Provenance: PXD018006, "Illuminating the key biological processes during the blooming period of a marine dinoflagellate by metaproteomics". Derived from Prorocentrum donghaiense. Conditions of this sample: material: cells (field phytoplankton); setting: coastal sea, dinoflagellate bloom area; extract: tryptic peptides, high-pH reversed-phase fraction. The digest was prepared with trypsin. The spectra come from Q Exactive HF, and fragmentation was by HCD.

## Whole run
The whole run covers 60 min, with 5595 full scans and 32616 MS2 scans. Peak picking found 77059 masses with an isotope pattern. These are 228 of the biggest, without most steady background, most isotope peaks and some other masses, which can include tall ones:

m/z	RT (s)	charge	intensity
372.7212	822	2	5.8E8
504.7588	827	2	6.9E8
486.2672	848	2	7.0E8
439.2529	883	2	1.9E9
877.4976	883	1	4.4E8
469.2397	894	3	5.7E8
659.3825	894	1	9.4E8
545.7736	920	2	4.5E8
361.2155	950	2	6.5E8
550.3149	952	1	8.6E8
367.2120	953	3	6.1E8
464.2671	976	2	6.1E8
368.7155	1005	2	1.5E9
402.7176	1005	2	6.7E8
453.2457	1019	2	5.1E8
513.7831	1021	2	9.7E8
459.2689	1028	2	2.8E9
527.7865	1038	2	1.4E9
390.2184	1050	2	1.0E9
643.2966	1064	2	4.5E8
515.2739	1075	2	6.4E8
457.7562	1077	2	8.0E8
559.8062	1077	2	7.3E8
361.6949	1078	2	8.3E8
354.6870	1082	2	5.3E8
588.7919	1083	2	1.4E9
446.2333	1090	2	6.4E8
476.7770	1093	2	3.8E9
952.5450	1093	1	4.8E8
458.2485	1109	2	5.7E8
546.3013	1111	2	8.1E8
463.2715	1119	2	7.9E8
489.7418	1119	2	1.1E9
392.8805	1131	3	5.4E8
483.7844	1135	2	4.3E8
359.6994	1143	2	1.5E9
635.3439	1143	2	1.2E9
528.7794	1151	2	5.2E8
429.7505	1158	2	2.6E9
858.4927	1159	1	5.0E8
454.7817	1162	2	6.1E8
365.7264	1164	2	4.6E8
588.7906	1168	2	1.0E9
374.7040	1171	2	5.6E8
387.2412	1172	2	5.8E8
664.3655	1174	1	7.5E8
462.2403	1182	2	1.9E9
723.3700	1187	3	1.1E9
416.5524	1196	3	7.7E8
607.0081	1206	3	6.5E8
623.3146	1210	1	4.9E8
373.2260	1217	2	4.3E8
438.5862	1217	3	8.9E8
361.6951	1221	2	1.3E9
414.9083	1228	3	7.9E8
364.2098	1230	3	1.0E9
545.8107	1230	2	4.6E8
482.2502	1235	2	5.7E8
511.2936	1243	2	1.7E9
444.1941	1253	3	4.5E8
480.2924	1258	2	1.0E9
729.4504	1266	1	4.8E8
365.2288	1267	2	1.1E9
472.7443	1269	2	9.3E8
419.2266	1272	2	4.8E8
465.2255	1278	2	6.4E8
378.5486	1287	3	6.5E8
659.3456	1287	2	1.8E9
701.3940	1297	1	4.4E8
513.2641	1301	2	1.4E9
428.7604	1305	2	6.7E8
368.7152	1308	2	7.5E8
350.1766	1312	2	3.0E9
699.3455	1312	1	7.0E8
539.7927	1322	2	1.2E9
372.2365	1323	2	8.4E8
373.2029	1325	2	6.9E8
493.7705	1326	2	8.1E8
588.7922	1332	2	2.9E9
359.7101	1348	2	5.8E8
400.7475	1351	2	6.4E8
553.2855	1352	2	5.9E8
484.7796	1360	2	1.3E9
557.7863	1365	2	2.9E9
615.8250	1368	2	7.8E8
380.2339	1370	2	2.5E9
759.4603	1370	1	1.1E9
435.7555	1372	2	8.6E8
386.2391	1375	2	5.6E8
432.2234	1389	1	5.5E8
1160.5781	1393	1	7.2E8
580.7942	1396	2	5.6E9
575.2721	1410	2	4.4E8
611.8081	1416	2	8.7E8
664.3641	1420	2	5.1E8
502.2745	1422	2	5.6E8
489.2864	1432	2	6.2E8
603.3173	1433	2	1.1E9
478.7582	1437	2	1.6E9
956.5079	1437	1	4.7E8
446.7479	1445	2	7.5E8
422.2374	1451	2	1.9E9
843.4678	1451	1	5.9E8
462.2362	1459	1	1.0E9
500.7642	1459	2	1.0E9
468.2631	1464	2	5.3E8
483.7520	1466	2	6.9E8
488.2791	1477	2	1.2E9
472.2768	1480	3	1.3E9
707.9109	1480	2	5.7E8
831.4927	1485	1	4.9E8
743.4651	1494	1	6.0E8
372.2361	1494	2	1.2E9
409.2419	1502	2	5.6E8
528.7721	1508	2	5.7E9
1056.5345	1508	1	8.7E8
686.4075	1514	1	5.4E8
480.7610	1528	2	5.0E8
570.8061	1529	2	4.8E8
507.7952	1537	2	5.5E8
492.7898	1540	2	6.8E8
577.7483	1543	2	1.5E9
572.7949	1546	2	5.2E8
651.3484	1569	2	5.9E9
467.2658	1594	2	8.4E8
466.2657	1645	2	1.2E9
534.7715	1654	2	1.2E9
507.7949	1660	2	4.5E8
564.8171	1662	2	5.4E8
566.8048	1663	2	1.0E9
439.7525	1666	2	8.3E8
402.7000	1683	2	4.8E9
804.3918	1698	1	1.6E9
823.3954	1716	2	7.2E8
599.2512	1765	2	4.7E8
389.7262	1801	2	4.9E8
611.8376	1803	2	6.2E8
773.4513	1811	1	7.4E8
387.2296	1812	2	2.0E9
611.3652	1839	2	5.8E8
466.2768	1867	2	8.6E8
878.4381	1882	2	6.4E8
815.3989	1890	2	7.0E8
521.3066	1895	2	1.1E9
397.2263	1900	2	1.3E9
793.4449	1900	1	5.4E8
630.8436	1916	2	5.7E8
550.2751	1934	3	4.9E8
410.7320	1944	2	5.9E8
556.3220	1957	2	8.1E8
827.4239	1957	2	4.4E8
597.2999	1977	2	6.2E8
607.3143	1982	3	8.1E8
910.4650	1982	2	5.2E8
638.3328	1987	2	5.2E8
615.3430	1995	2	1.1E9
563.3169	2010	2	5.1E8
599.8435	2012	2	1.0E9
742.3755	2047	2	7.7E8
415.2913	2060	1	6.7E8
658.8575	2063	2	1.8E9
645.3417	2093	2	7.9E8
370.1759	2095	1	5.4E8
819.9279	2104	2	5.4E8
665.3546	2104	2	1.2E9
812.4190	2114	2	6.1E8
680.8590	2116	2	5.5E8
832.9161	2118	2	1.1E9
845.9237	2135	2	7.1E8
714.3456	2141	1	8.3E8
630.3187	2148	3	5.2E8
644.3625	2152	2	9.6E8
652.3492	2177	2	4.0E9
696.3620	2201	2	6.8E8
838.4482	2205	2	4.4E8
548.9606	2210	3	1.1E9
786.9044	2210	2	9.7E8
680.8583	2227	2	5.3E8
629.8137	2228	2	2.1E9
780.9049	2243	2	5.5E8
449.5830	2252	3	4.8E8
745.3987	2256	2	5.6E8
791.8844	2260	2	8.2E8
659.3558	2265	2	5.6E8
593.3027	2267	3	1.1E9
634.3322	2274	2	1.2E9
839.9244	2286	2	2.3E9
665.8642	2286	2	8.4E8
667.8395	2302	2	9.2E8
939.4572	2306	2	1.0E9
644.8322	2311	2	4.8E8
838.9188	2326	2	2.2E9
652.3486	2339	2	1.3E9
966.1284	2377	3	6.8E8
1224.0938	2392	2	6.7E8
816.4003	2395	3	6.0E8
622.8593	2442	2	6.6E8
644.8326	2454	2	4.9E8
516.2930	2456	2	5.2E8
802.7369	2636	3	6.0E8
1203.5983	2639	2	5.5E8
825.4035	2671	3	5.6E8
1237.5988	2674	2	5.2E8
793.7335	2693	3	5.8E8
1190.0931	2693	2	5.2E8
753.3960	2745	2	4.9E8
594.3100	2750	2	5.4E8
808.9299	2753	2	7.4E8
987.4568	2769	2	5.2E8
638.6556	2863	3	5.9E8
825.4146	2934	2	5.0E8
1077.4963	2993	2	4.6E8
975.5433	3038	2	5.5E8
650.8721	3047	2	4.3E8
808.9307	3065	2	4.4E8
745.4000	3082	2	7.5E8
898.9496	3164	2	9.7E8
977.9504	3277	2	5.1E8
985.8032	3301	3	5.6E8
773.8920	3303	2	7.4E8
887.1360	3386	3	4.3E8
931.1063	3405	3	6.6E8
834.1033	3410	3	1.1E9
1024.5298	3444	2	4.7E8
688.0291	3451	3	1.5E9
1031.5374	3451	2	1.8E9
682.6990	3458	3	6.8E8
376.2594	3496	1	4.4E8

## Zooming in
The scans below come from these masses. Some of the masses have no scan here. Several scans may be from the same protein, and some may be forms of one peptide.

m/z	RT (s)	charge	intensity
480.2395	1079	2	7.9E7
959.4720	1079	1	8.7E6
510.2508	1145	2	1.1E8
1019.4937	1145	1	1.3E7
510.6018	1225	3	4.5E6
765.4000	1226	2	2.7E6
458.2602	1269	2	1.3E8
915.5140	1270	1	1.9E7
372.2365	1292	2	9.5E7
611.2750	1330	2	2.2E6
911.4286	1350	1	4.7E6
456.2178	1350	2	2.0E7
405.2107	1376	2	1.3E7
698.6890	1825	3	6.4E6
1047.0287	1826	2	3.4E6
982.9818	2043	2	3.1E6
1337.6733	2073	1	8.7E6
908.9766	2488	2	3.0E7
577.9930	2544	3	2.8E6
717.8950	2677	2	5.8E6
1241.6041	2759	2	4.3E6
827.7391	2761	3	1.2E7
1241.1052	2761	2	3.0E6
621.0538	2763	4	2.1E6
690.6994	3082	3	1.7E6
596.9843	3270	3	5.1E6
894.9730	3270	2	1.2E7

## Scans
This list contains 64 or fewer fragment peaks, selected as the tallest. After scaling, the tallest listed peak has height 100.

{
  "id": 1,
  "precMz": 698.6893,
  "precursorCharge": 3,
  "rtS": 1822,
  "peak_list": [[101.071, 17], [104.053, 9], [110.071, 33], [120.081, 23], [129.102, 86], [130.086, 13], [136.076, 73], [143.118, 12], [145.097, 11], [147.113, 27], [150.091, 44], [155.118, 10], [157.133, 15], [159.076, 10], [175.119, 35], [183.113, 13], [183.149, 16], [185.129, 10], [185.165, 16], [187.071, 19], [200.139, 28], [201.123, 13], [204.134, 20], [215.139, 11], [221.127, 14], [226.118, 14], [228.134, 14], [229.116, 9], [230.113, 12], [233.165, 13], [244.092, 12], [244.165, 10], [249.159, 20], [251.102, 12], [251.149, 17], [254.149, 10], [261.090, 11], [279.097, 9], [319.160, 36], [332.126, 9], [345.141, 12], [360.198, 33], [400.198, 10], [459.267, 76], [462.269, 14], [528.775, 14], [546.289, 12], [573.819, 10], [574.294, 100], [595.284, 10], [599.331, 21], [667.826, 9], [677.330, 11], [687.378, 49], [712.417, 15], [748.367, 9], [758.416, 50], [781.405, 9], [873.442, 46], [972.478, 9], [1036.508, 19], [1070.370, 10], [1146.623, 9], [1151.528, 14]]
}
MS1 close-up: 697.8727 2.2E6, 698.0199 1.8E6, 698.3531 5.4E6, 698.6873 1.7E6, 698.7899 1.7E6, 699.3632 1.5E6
Fragment matches: imm Q = 101.071 | imm H = 110.071 | imm Y = 136.076 | int. AL-28 = 157.133 | int. DA-28 = 159.076 | y1 = 175.119 | b2-17 = 183.113 | int. AL = 185.129 | int. DA = 187.071 | b2 = 200.139 | int. LD-28 = 201.123 | int. LT = 215.139 | int. LD = 229.116 | int. TQ = 230.113 | int. QD = 244.092 | int. DY-28 = 251.102 | int. HL = 251.149 | int. DY = 279.097 | int. TQD = 345.141 | y3 = 360.198 | int. YVH = 400.198 | y4 = 459.267 | b4 = 462.269 | b9^2 = 528.775 | y5 = 574.294 | b5 = 599.331 | b11^2 = 667.826 | y6 = 687.378 | b6 = 712.417 | y7 = 758.416 | y8 = 873.442 | y9 = 1036.508 | y10 = 1151.528
Assignment: KAYVHLTQDYDALDVANR isolated at M+2
Conf.: almost certain
From: Large ribosomal subunit protein uL23 N-terminal domain-containing protein (PCOR1329_LOCUS5184, A0ABN9PUI2, Prorocentrum cordatum)

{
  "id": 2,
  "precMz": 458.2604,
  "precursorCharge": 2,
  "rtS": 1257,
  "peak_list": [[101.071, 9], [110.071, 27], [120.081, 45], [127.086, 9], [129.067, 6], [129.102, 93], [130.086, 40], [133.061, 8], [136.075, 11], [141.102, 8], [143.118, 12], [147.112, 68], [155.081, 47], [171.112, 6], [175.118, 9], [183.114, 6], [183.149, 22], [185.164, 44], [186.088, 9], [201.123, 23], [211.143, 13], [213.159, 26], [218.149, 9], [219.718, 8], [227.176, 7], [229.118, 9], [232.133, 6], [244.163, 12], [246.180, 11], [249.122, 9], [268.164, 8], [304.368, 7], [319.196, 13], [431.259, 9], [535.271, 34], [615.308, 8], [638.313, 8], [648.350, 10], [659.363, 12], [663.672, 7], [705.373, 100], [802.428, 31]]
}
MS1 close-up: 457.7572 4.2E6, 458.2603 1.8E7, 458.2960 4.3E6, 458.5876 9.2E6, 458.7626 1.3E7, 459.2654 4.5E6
Fragment matches: int. PG-28 = 127.086 | y1-18 = 129.102 | y1-17 = 130.086 | int. GI-28 = 143.118 | y1 = 147.112 | int. PG = 155.081 | int. GI = 171.112 | a2 = 183.149 | y2-17 = 201.123 | b2 = 211.143 | y2 = 218.149 | b3 = 268.164 | y3 = 319.196 | y5 = 535.271 | y6 = 648.350 | y7 = 705.373 | y8 = 802.428
Assignment: LPGISETAK
Conf.: highly likely
From: FAD-dependent oxidoreductase 2 FAD-binding domain-containing protein (PCOR1329_LOCUS77574, A0ABN9XPJ1, Prorocentrum cordatum)

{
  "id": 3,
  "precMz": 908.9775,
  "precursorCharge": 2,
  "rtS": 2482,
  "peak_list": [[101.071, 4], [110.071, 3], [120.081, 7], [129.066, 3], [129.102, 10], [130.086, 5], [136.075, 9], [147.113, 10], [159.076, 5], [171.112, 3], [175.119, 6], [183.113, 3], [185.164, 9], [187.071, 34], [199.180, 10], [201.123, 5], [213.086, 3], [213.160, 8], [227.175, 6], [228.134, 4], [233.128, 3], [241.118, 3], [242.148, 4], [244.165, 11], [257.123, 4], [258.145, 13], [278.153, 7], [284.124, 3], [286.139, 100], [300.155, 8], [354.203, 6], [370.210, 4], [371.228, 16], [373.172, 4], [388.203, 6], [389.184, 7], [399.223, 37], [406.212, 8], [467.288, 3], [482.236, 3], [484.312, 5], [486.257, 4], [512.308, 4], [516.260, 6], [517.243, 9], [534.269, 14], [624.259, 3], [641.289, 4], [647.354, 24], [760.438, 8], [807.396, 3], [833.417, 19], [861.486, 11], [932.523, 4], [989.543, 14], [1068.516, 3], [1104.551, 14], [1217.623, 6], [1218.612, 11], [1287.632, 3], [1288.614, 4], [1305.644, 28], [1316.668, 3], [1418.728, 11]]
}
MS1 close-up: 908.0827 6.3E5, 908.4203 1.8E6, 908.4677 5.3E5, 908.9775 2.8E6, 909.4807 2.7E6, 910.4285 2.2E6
Fragment matches: imm H = 110.071 | b2 = 159.076 | y1 = 175.119 | b10-17^2 = 406.212 | y10 = 989.543
Assignment: ASSAAGAVRGARPHAGAGPR
Conf.: about even
Also possible: GGVSAGAVLGVDPSTEMLR isolated at M+1 (less likely)

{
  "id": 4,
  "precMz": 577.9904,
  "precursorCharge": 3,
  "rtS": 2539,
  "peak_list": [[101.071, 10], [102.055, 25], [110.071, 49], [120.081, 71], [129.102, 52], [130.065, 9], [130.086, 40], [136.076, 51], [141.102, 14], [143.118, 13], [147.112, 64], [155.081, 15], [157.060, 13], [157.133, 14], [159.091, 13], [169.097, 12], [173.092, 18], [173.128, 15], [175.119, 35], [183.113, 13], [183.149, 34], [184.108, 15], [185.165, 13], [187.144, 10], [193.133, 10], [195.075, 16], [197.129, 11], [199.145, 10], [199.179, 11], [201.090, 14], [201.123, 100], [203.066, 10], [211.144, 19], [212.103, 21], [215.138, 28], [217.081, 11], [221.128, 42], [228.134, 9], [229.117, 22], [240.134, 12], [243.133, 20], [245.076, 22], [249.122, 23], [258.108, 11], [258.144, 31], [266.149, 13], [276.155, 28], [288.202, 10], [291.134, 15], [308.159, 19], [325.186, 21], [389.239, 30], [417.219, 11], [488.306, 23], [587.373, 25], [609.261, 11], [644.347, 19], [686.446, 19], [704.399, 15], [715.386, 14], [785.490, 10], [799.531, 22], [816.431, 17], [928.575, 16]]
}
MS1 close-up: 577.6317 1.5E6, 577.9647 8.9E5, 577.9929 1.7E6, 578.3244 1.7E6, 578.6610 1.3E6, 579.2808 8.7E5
Fragment matches: none made
Assignment: unknown

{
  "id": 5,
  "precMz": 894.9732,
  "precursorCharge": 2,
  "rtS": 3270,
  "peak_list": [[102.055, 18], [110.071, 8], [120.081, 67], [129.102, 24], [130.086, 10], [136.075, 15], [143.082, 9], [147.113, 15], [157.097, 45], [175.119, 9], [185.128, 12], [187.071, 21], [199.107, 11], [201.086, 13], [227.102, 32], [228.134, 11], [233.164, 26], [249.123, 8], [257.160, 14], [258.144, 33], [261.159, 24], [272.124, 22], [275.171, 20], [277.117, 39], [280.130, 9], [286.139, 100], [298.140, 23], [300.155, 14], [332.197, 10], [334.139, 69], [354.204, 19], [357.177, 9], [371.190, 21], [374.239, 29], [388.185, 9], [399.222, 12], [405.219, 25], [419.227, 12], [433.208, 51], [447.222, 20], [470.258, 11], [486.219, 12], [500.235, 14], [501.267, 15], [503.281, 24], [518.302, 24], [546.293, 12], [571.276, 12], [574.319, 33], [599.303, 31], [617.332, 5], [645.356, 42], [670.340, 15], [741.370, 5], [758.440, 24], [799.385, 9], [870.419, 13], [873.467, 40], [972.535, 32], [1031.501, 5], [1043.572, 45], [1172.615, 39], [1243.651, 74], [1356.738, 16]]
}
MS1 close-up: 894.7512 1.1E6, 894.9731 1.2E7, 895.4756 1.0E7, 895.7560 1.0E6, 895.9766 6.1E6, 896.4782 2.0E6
Fragment matches: imm E = 102.055 | imm F = 120.081 | a2 = 129.102 | y1-17 = 130.086 | int. AA = 143.082 | y1 = 147.113 | b2 = 157.097 | int. IA = 185.128 | int. GE = 187.071 | int. AE = 201.086 | int. VQ = 228.134 | int. FI-28 = 233.164 | int. EF-28 = 249.123 | y2-18 = 257.160 | a3 = 258.144 | int. FI = 261.159 | int. AEA = 272.124 | y2 = 275.171 | int. EF = 277.117 | b3 = 286.139 | int. EAV = 300.155 | int. FIA = 332.197 | int. GEF = 334.139 | int. EVQ = 357.177 | int. AEAV = 371.190 | y3 = 374.239 | int. AVDI = 399.222 | b4 = 433.208 | int. GEFI = 447.222 | y4 = 503.281 | b5 = 546.293 | y5 = 574.319 | b6 = 617.332 | y6 = 645.356 | y7 = 758.440 | y8 = 873.467 | y9 = 972.535 | b10 = 1031.501 | y10 = 1043.572 | y11 = 1172.615 | y12 = 1243.651 | y13 = 1356.738
Assignment: VGEFIAEAVDIAAEVQK
Conf.: almost certain
From: Serine hydroxymethyltransferase (PCOR1329_LOCUS23463, A0ABN9RSZ7, Prorocentrum cordatum)

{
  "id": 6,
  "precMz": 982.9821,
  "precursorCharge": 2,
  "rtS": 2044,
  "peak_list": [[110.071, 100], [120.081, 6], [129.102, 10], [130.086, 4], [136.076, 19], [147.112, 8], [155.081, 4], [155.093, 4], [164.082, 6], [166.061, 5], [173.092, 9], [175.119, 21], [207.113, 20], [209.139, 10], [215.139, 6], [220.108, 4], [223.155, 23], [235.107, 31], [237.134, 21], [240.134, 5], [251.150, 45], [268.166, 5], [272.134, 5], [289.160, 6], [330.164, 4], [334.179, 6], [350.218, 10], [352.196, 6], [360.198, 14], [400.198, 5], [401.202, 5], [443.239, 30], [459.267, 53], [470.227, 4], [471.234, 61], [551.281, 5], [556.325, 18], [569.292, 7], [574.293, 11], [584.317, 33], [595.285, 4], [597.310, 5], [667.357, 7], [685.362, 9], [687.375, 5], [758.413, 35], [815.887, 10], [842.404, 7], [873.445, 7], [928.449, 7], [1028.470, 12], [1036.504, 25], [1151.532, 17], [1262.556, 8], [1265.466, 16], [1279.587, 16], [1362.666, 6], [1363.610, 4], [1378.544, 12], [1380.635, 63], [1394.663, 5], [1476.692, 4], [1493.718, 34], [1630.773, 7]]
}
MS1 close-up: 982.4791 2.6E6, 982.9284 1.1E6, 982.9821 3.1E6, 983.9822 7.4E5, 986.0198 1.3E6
Fragment matches: imm H = 110.071 | imm Y = 136.076 | y1 = 175.119 | a2 = 207.113 | int. VH-28 = 209.139 | int. LT = 215.139 | int. HL-28 = 223.155 | b2 = 235.107 | int. VH = 237.134 | int. HL = 251.150 | y2-17 = 272.134 | y2 = 289.160 | b3 = 334.179 | int. VHL = 350.218 | int. HLT = 352.196 | y3 = 360.198 | int. YVH = 400.198 | a4 = 443.239 | y4 = 459.267 | b4 = 471.234 | a5 = 556.325 | y5 = 574.293 | b5 = 584.317 | b6-18 = 667.357 | b6 = 685.362 | y6 = 687.375 | y7 = 758.413 | y14^2 = 815.887 | y8 = 873.445 | b8 = 928.449 | y9 = 1036.504 | y10 = 1151.532 | y11-17 = 1262.556 | y11 = 1279.587 | y12-17 = 1363.610 | y12 = 1380.635 | y13-17 = 1476.692 | y13 = 1493.718 | y14 = 1630.773
Assignment: AYVHLTQDYDALDVANR isolated at M+1
Conf.: almost certain
From: Large ribosomal subunit protein uL23 N-terminal domain-containing protein (PCOR1329_LOCUS5184, A0ABN9PUI2, Prorocentrum cordatum)

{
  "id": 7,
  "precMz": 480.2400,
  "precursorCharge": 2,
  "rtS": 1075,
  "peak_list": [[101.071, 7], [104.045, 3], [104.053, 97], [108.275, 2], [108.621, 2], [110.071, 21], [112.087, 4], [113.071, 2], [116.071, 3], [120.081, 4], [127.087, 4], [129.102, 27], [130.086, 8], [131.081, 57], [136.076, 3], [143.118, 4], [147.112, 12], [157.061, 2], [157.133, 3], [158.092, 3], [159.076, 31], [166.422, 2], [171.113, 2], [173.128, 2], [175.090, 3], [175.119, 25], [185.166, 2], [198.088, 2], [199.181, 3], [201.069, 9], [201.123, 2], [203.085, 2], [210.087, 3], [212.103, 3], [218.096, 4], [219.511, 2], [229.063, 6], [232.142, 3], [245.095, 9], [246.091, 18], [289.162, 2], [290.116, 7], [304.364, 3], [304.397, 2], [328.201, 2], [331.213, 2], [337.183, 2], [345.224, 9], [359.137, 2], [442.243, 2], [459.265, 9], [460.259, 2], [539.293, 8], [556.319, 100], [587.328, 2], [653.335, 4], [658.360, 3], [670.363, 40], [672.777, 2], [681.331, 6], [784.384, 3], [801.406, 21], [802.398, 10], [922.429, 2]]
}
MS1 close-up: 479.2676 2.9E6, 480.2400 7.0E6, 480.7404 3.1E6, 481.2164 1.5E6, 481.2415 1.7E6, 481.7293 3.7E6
Fragment matches: imm M = 104.053 | imm R-17 = 112.087 | a2 = 131.081 | int. GL-28 = 143.118 | y1-17 = 158.092 | b2 = 159.076 | int. GL = 171.113 | int. AM-28 = 175.090 | y1 = 175.119 | int. AM = 203.085 | int. NP = 212.103 | int. MN-28 = 218.096 | int. MN = 246.091 | b3 = 290.116 | y3-17 = 328.201 | y3 = 345.224 | y4-17 = 442.243 | y4 = 459.265 | y5-17 = 539.293 | y5 = 556.319 | y6-17 = 653.335 | y6 = 670.363 | y7 = 801.406
Assignment: SAMNPNGLR
Conf.: almost certain
From: Serine hydroxymethyltransferase (PCOR1329_LOCUS23463, A0ABN9RSZ7, Prorocentrum cordatum)

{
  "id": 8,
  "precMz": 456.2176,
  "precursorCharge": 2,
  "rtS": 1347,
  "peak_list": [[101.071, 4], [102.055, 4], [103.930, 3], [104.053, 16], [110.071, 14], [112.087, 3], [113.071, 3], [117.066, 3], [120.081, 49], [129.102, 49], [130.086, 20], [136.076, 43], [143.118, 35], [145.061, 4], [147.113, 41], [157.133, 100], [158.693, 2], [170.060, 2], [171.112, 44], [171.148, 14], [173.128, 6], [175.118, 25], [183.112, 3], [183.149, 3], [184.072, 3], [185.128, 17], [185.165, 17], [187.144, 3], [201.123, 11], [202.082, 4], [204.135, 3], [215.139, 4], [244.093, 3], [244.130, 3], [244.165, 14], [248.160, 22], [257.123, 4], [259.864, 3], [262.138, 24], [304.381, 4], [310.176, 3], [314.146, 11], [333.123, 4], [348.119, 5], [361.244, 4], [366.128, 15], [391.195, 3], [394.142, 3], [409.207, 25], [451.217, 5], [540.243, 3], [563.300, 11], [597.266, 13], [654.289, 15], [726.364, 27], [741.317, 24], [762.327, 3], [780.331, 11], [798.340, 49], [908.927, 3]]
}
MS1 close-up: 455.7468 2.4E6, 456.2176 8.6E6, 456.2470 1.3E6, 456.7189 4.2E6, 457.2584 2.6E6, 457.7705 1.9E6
Fragment matches: imm M = 104.053 | int. GS-28 = 117.066 | imm F = 120.081 | y1-18 = 129.102 | y1-17 = 130.086 | a2 = 143.118 | int. GS = 145.061 | y1 = 147.113 | b2 = 171.112 | int. GSG-18 = 184.072 | int. GSG = 202.082 | y2-18 = 244.130 | y2 = 262.138 | int. SGGM = 333.123 | y3-18 = 391.195 | int. MFD = 394.142 | y3 = 409.207 | y4 = 540.243 | y5 = 597.266 | y6 = 654.289 | y7 = 741.317 | y8-18 = 780.331 | y8 = 798.340
Assignment: LGSGGMFDK
Conf.: almost certain
From: Ubiquinone biosynthesis methyltransferase COQ5 (PCOR1329_LOCUS46334, A0ABN9U949, Prorocentrum cordatum)

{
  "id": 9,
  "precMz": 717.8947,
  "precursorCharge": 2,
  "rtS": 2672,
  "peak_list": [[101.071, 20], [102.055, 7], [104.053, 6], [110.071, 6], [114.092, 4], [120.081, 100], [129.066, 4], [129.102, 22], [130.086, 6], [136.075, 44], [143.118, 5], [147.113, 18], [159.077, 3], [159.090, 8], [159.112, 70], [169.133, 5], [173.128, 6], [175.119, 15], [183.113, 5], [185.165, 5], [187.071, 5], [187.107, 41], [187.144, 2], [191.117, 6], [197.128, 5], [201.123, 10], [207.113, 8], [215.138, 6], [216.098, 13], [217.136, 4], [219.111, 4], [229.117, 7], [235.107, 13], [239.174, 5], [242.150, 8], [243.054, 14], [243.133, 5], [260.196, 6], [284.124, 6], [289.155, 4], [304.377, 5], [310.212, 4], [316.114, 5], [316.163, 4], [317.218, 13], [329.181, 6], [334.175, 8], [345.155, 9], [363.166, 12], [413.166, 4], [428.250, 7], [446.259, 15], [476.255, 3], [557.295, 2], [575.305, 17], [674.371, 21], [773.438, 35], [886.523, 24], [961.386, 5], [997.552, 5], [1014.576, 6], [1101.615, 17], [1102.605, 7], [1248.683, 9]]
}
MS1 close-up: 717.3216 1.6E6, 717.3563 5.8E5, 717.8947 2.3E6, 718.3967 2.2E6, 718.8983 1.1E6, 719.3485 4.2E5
Fragment matches: none made
Assignment: no confident match

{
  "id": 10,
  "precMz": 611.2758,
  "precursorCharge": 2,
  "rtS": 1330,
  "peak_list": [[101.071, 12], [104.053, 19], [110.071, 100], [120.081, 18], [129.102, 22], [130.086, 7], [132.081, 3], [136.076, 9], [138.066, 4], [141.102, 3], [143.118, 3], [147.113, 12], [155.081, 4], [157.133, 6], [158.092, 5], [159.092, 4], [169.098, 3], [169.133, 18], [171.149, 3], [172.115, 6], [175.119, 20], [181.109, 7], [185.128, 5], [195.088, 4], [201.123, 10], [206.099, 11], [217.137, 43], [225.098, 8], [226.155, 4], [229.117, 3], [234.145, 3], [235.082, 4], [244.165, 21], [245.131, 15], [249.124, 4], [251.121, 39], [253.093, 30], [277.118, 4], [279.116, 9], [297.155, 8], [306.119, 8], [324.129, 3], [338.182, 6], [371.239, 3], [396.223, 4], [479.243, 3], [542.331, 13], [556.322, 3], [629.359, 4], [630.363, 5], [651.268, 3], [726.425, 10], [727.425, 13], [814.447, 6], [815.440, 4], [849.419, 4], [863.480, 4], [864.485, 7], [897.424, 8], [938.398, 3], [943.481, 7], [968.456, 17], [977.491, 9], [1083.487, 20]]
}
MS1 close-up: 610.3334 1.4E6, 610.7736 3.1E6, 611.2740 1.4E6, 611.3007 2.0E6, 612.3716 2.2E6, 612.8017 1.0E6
Fragment matches: imm Q = 101.071 | imm H = 110.071 | imm F = 120.081 | y1-17 = 158.092 | imm W = 159.092 | y1 = 175.119 | a2 = 225.098 | b2-18 = 235.082 | b2 = 253.093 | b3-18 = 306.119 | b3 = 324.129 | y7 = 897.424 | y8 = 968.456 | y9 = 1083.487
Assignment: HDASSFSQWR isolated at M+1
Conf.: more likely than not
From: EGF-like domain-containing protein (PCOR1329_LOCUS46354, A0ABN9U983, Prorocentrum cordatum), if the peptide is right

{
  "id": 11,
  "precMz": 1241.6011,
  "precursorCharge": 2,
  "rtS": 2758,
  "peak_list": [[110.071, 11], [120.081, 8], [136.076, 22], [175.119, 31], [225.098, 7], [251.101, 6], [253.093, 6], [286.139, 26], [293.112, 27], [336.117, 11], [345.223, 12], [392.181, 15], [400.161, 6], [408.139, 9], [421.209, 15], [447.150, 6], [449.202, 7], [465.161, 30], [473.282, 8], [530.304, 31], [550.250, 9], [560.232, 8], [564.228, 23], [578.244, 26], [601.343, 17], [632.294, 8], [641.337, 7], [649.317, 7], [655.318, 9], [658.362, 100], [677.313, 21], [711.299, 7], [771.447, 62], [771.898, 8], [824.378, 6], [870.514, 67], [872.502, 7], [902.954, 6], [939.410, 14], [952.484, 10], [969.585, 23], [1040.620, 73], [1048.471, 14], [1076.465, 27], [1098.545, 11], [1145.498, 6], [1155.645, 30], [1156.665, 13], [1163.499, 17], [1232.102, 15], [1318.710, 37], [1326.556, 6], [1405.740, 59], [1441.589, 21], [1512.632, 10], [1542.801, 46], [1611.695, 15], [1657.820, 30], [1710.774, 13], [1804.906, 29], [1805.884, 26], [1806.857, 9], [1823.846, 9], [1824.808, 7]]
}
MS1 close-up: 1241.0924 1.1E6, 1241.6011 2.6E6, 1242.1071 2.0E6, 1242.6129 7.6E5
Fragment matches: imm H = 110.071 | imm F = 120.081 | imm Y = 136.076 | y1 = 175.119 | int. HS = 225.098 | int. SY = 251.101 | int. DH = 253.093 | b3 = 286.139 | int. YE = 293.112 | int. GDY = 336.117 | y3 = 345.223 | int. YEV = 392.181 | int. FDH = 400.161 | int. DYE = 408.139 | a4 = 421.209 | b4 = 449.202 | int. GDYE = 465.161 | y5 = 473.282 | y6 = 530.304 | a5 = 550.250 | b5-18 = 560.232 | b5 = 578.244 | y7 = 601.343 | y8-17 = 641.337 | a6 = 649.317 | y8 = 658.362 | b6 = 677.313 | y9 = 771.447 | y16^2 = 771.898 | b7 = 824.378 | y10 = 870.514 | y18^2 = 902.954 | b8 = 939.410 | y19^2 = 952.484 | y11 = 969.585 | y12 = 1040.620 | a9 = 1048.471 | b9 = 1076.465 | y21^2 = 1098.545 | b10-18 = 1145.498 | y13 = 1155.645 | b10 = 1163.499 | precursor-18^2 = 1232.102 | y14 = 1318.710 | b11 = 1326.556 | y15 = 1405.740 | b12 = 1441.589 | b13 = 1512.632 | y16 = 1542.801 | b14 = 1611.695 | y17 = 1657.820 | b15 = 1710.774 | y18 = 1804.906 | b16 = 1823.846
Assignment: IGDYEVFDHSYDAVVIGAGGAGLR isolated at M+1
Conf.: almost certain
From: a variant or close relative of FAD-dependent oxidoreductase 2 FAD-binding domain-containing protein (PCOR1329_LOCUS77574, A0ABN9XPJ1, Prorocentrum cordatum)

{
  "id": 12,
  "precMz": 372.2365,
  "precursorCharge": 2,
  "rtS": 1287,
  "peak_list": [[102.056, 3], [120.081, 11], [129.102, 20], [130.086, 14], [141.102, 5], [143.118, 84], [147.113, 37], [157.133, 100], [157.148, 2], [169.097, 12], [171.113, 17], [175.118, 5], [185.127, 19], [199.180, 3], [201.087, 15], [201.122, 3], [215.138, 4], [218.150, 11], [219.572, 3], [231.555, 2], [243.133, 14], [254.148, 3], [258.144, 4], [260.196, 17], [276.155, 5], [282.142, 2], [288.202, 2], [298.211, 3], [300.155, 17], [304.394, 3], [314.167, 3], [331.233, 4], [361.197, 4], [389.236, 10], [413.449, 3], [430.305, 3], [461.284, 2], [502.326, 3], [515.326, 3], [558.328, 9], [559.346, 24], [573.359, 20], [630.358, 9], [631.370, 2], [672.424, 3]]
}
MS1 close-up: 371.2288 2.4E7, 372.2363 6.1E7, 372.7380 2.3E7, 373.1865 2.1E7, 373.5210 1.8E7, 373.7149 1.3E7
Fragment matches: none made
Assignment: no peptide assigned

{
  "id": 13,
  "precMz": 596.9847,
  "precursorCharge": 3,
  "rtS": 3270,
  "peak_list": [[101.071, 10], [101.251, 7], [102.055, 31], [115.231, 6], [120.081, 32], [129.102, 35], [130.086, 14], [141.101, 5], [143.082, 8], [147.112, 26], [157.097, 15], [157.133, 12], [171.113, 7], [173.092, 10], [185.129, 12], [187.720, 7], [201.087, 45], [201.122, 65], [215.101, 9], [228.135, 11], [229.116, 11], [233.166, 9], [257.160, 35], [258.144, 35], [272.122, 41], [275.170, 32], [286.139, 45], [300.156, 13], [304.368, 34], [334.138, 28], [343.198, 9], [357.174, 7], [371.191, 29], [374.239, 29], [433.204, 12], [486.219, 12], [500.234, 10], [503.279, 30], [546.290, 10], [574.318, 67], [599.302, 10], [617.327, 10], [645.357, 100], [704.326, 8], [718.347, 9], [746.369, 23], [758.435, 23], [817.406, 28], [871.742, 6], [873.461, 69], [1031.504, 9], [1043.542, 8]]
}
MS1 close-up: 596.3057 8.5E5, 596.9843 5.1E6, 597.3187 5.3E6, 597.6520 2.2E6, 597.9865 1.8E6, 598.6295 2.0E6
The same neutral mass as scan 5, at another charge and at about the same time. Shared peaks include that scan's y1, y2, y3, y4, y5, y6, y7 and y8.
Fragment matches: imm Q = 101.071 | imm E = 102.055 | imm F = 120.081 | a2 = 129.102 | y1-17 = 130.086 | int. AA = 143.082 | y1 = 147.112 | b2 = 157.097 | int. IA-28 = 157.133 | int. AV = 171.113 | int. AE-28 = 173.092 | int. IA = 185.129 | int. AE = 201.087 | int. DI-28 = 201.122 | int. VD = 215.101 | int. VQ = 228.135 | int. DI = 229.116 | y2-18 = 257.160 | a3 = 258.144 | int. AEA = 272.122 | y2 = 275.170 | b3 = 286.139 | int. EAV = 300.156 | int. GEF = 334.138 | int. EVQ = 357.174 | int. AEAV = 371.191 | y3 = 374.239 | b4 = 433.204 | y4 = 503.279 | b5 = 546.290 | y5 = 574.318 | b6 = 617.327 | y6 = 645.357 | b7 = 746.369 | y7 = 758.435 | b8 = 817.406 | y8 = 873.461 | b10 = 1031.504
Assignment: VGEFIAEAVDIAAEVQK
Conf.: almost certain
From: Serine hydroxymethyltransferase (PCOR1329_LOCUS23463, A0ABN9RSZ7, Prorocentrum cordatum)

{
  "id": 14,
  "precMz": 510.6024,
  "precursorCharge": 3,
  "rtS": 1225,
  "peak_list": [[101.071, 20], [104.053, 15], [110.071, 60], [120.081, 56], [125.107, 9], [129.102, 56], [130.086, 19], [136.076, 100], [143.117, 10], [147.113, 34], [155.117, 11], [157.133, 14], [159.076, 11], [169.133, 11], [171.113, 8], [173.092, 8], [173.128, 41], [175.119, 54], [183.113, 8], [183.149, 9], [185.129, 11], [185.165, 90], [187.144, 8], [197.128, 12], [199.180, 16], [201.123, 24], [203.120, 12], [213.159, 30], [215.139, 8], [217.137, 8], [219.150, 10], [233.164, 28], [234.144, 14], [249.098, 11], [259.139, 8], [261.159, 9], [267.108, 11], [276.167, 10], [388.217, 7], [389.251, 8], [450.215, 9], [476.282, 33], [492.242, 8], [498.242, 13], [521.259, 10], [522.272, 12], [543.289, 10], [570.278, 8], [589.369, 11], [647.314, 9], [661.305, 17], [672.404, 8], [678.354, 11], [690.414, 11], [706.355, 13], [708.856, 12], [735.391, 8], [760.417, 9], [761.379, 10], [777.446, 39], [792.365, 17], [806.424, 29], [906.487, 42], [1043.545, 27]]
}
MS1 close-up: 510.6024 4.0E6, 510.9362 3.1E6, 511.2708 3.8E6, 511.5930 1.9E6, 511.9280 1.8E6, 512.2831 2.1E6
Fragment matches: imm Q = 101.071 | imm H = 110.071 | a2 = 173.128 | y1 = 175.119 | b2-18 = 183.113 | b2 = 201.123 | y2-17 = 259.139 | y2 = 276.167 | y3 = 389.251 | y4 = 476.282 | y9^2 = 522.272 | y5 = 589.369 | y6-18 = 672.404 | y6 = 690.414 | y13^2 = 708.856 | y7-17 = 760.417 | y7 = 777.446 | y8 = 906.487 | y9 = 1043.545
Assignment: LSSAQHESTLSLTR
Conf.: almost certain
From: EGF-like domain-containing protein (PCOR1329_LOCUS46354, A0ABN9U983, Prorocentrum cordatum)

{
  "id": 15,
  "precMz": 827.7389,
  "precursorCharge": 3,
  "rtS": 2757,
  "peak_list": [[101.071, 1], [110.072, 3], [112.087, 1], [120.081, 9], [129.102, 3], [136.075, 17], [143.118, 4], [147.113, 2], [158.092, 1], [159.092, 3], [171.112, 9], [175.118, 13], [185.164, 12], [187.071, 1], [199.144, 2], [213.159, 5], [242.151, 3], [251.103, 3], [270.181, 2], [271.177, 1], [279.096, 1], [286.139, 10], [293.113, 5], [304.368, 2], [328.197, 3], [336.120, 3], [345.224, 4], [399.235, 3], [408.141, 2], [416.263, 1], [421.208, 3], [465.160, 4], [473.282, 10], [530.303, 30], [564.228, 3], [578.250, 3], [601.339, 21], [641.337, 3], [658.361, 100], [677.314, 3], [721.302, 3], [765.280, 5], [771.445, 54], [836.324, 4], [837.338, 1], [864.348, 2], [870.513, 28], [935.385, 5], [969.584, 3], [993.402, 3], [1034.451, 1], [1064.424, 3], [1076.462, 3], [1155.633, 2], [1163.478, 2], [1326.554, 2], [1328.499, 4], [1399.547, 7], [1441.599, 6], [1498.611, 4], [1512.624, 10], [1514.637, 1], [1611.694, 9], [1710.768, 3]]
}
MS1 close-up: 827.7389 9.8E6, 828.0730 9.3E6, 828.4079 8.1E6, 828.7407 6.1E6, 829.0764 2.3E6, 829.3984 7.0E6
Fragment matches: imm H = 110.072 | imm R-17 = 112.087 | imm F = 120.081 | imm Y = 136.075 | a2 = 143.118 | y1-17 = 158.092 | b2 = 171.112 | y1 = 175.118 | int. VI-28 = 185.164 | int. DA = 187.071 | int. VV = 199.144 | int. VI = 213.159 | int. IGA = 242.151 | int. SY = 251.103 | int. AVV = 270.181 | y2-17 = 271.177 | int. DY = 279.096 | b3 = 286.139 | int. YE = 293.113 | y3-17 = 328.197 | int. GDY = 336.120 | y3 = 345.224 | y4-17 = 399.235 | int. DYE = 408.141 | y4 = 416.263 | int. GDYE = 465.160 | y5 = 473.282 | y6 = 530.303 | b5 = 578.250 | y7 = 601.339 | y8-17 = 641.337 | y8 = 658.361 | b6 = 677.314 | b12^2 = 721.302 | y9 = 771.445 | y10 = 870.513 | y11 = 969.584 | b9 = 1076.462 | y13 = 1155.633 | b11 = 1326.554 | b12 = 1441.599 | b13 = 1512.624 | b14 = 1611.694 | b15 = 1710.768
Assignment: IGDYEVFDHSYDAVVIGAGGAGLR
Conf.: almost certain
From: a variant or close relative of FAD-dependent oxidoreductase 2 FAD-binding domain-containing protein (PCOR1329_LOCUS77574, A0ABN9XPJ1, Prorocentrum cordatum)

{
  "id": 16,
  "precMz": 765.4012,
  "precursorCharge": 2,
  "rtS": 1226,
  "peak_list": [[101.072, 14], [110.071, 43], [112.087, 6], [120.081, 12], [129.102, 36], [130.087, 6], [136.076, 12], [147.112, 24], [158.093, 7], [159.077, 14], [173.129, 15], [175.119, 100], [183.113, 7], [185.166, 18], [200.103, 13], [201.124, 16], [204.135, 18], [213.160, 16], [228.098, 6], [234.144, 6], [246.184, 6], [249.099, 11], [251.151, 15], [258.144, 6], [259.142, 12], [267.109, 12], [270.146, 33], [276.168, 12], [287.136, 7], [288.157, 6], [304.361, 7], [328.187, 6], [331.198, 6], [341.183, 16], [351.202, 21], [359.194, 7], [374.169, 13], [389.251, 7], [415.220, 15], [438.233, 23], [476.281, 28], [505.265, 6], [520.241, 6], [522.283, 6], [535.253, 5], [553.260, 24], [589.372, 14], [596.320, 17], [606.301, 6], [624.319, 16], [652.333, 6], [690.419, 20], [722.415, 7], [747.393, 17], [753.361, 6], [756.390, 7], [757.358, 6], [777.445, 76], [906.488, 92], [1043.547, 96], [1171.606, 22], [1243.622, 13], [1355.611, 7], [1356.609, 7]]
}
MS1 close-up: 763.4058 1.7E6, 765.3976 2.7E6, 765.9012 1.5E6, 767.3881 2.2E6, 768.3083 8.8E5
Same neutral mass as scan 14, at another charge and at about the same time. Recurring here: that scan's y3, y4, y5, y6, y7, y8, y9 and y9^2.
Fragment matches: imm Q = 101.072 | imm H = 110.071 | imm R-17 = 112.087 | y1-17 = 158.093 | int. SA = 159.077 | a2 = 173.129 | y1 = 175.119 | b2-18 = 183.113 | int. AQ = 200.103 | b2 = 201.124 | int. HE-18 = 249.099 | y2-17 = 259.142 | int. HE = 267.109 | b3-18 = 270.146 | y2 = 276.168 | int. SAQ = 287.136 | b3 = 288.157 | a4 = 331.198 | b4-18 = 341.183 | b4 = 359.194 | int. SSAQ = 374.169 | y3 = 389.251 | y4 = 476.281 | y9^2 = 522.283 | y5 = 589.372 | a6 = 596.320 | b6-18 = 606.301 | b6 = 624.319 | y6 = 690.419 | b7 = 753.361 | precursor-18^2 = 756.390 | y7 = 777.445 | y8 = 906.488 | y9 = 1043.547 | y10 = 1171.606
Assignment: LSSAQHESTLSLTR
Conf.: almost certain
From: EGF-like domain-containing protein (PCOR1329_LOCUS46354, A0ABN9U983, Prorocentrum cordatum)

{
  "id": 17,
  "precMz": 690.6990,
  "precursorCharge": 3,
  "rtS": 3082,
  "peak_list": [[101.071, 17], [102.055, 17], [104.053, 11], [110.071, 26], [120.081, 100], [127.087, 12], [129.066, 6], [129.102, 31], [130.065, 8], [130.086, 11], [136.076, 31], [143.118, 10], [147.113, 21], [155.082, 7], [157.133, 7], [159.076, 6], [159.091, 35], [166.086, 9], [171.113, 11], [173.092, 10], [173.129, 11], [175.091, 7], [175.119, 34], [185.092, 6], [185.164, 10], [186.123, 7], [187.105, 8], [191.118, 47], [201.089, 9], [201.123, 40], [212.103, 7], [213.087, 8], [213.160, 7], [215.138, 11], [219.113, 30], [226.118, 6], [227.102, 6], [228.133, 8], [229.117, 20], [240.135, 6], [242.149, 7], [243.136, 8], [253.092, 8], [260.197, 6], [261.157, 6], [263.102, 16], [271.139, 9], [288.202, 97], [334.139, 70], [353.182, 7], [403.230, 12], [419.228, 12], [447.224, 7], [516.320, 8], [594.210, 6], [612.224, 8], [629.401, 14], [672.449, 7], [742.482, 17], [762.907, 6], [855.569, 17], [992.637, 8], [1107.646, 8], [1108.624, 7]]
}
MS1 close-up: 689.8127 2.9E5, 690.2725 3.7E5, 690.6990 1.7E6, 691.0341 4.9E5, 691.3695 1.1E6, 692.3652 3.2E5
Fragment matches: imm H = 110.071 | imm F = 120.081 | int. GT = 159.076 | y1 = 175.119 | int. IV-28 = 185.164 | a2 = 191.118 | int. DI-28 = 201.123 | int. IV = 213.160 | b2 = 219.113 | int. DI = 229.117 | int. N[Deamidated]H = 253.092 | int. FD = 263.102 | y2 = 288.202 | b3 = 334.139 | y3 = 403.230 | a4 = 419.228 | b4 = 447.224 | y4 = 516.320 | y5 = 629.401 | y6 = 742.482 | y14^2 = 762.907 | y7 = 855.569 | y9 = 1107.646
Assignment: AFDIVSGGTDN[Deamidated]HLLLIDLR
Conf.: highly likely
From: Serine hydroxymethyltransferase (PCOR1329_LOCUS23463, A0ABN9RSZ7, Prorocentrum cordatum)

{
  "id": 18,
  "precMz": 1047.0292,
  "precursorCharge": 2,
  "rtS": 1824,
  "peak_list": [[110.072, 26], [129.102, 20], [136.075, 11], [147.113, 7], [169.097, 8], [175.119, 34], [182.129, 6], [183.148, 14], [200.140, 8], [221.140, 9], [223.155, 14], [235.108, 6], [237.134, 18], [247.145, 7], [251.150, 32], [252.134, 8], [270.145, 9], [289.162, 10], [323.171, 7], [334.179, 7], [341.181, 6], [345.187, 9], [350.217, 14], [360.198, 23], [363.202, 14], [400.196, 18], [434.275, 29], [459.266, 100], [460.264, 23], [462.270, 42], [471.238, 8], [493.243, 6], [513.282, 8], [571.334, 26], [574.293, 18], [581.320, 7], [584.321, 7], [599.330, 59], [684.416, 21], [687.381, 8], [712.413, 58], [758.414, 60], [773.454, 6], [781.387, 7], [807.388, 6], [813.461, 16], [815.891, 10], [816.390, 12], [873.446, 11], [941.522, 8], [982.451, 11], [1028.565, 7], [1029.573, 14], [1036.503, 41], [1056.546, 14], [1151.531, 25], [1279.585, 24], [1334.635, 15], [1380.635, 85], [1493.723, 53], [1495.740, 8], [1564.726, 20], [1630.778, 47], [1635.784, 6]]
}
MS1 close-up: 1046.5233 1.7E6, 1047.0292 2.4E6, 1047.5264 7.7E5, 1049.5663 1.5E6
Fragment matches: imm H = 110.072 | imm Y = 136.075 | y1 = 175.119 | b2-18 = 182.129 | b2 = 200.140 | int. HL-28 = 223.155 | int. AY = 235.108 | int. VH = 237.134 | int. HL = 251.150 | y2 = 289.162 | int. VHL = 350.217 | y3 = 360.198 | b3 = 363.202 | int. YVH = 400.196 | a4 = 434.275 | y4 = 459.266 | b4 = 462.270 | int. YVHL = 513.282 | a5 = 571.334 | y5 = 574.293 | b5-18 = 581.320 | b5 = 599.330 | a6 = 684.416 | y6 = 687.381 | b6 = 712.413 | y7 = 758.414 | b7 = 813.461 | y14^2 = 815.891 | y14^2+i = 816.390 | y8 = 873.446 | b8 = 941.522 | y9 = 1036.503 | b9 = 1056.546 | y10 = 1151.531 | y11 = 1279.585 | b11 = 1334.635 | y12 = 1380.635 | y13 = 1493.723 | y14 = 1630.778
Assignment: KAYVHLTQDYDALDVANR isolated at M+1
Conf.: almost certain
From: Large ribosomal subunit protein uL23 N-terminal domain-containing protein (PCOR1329_LOCUS5184, A0ABN9PUI2, Prorocentrum cordatum)

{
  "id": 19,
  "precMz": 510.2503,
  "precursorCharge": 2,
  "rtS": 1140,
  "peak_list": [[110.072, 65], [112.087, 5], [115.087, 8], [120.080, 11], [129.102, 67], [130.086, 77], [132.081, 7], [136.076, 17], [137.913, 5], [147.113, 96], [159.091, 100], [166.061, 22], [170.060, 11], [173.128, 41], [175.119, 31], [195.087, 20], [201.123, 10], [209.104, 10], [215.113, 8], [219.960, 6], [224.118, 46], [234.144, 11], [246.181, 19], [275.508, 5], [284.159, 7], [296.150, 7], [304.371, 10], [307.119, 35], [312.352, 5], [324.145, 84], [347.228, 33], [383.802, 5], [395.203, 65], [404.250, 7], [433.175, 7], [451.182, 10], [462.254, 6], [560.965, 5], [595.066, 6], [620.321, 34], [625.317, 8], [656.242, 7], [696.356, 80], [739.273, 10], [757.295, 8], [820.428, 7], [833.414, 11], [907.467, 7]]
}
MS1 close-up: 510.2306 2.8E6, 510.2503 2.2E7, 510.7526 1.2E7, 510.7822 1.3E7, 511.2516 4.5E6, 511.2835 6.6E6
Fragment matches: imm H = 110.072 | y1-18 = 129.102 | y1-17 = 130.086 | imm Y = 136.076 | y1 = 147.113 | imm W = 159.091 | int. TV-28 = 173.128 | int. TV = 201.123 | int. HA = 209.104 | y2 = 246.181 | a2 = 296.150 | b2 = 324.145 | y3 = 347.228 | int. AYDT = 451.182 | y4 = 462.254 | y5 = 625.317 | y6 = 696.356 | y7 = 833.414
Assignment: WHAYDTVK
Conf.: almost certain
From: FAD-dependent oxidoreductase 2 FAD-binding domain-containing protein (PCOR1329_LOCUS77574, A0ABN9XPJ1, Prorocentrum cordatum)

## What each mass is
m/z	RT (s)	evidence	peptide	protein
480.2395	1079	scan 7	SAMNPNGLR	Serine hydroxymethyltransferase (A0ABN9RSZ7)
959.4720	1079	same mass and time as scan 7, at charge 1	SAMNPNGLR	Serine hydroxymethyltransferase (A0ABN9RSZ7)
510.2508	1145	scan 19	WHAYDTVK	FAD-dependent oxidoreductase 2 FAD-binding domain-containing protein (A0ABN9XPJ1)
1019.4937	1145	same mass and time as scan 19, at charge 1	WHAYDTVK	FAD-dependent oxidoreductase 2 FAD-binding domain-containing protein (A0ABN9XPJ1)
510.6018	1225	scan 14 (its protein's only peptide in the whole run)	LSSAQHESTLSLTR	EGF-like domain-containing protein (A0ABN9U983) (rests on one peptide)
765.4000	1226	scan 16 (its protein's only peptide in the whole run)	LSSAQHESTLSLTR	EGF-like domain-containing protein (A0ABN9U983) (rests on one peptide)
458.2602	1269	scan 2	LPGISETAK	FAD-dependent oxidoreductase 2 FAD-binding domain-containing protein (A0ABN9XPJ1)
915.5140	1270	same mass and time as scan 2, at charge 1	LPGISETAK	FAD-dependent oxidoreductase 2 FAD-binding domain-containing protein (A0ABN9XPJ1)
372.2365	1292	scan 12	unlabelled	-
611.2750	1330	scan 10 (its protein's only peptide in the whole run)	HDASSFSQWR isolated at M+1 (uncertain)	EGF-like domain-containing protein (A0ABN9U983), if the peptide is right (rests on one peptide)
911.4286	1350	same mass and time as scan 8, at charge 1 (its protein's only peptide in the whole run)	LGSGGMFDK	Ubiquinone biosynthesis methyltransferase COQ5 (A0ABN9U949) (rests on one peptide)
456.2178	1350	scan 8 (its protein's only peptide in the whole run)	LGSGGMFDK	Ubiquinone biosynthesis methyltransferase COQ5 (A0ABN9U949) (rests on one peptide)
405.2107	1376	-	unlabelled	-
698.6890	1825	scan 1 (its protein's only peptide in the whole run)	KAYVHLTQDYDALDVANR isolated at M+2	Large ribosomal subunit protein uL23 N-terminal domain-containing protein (A0ABN9PUI2) (rests on one peptide)
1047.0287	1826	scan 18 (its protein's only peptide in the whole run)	KAYVHLTQDYDALDVANR isolated at M+1	Large ribosomal subunit protein uL23 N-terminal domain-containing protein (A0ABN9PUI2) (rests on one peptide)
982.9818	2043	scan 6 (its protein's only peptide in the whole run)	AYVHLTQDYDALDVANR isolated at M+1	Large ribosomal subunit protein uL23 N-terminal domain-containing protein (A0ABN9PUI2) (rests on one peptide)
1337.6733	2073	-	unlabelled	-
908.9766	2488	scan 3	ASSAAGAVRGARPHAGAGPR (only a guess)	-
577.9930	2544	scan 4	unlabelled	-
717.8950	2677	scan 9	unlabelled	-
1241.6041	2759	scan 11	IGDYEVFDHSYDAVVIGAGGAGLR isolated at M+1	a variant or close relative of FAD-dependent oxidoreductase 2 FAD-binding domain-containing protein (A0ABN9XPJ1)
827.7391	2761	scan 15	IGDYEVFDHSYDAVVIGAGGAGLR	a variant or close relative of FAD-dependent oxidoreductase 2 FAD-binding domain-containing protein (A0ABN9XPJ1)
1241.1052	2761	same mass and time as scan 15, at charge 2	IGDYEVFDHSYDAVVIGAGGAGLR	a variant or close relative of FAD-dependent oxidoreductase 2 FAD-binding domain-containing protein (A0ABN9XPJ1)
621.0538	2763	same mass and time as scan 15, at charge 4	IGDYEVFDHSYDAVVIGAGGAGLR	a variant or close relative of FAD-dependent oxidoreductase 2 FAD-binding domain-containing protein (A0ABN9XPJ1)
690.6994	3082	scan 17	AFDIVSGGTDN[Deamidated]HLLLIDLR	Serine hydroxymethyltransferase (A0ABN9RSZ7)
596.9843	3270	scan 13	VGEFIAEAVDIAAEVQK	Serine hydroxymethyltransferase (A0ABN9RSZ7)
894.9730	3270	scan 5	VGEFIAEAVDIAAEVQK	Serine hydroxymethyltransferase (A0ABN9RSZ7)

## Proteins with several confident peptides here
- Scans 1, 6 and 18: 2 peptides of Large ribosomal subunit protein uL23 N-terminal domain-containing protein (PCOR1329_LOCUS5184, A0ABN9PUI2, Prorocentrum cordatum). These scans cover residues 339-356 of its 367 residues.
- Scans 2, 11, 15 and 19: 3 peptides of FAD-dependent oxidoreductase 2 FAD-binding domain-containing protein (PCOR1329_LOCUS77574, A0ABN9XPJ1, Prorocentrum cordatum) or of its close relatives.
- Scans 5, 7, 13 and 17: 3 peptides of Serine hydroxymethyltransferase (PCOR1329_LOCUS23463, A0ABN9RSZ7, Prorocentrum cordatum). These scans cover residues 360-378, 408-416 and 435-451 of its 1030 residues.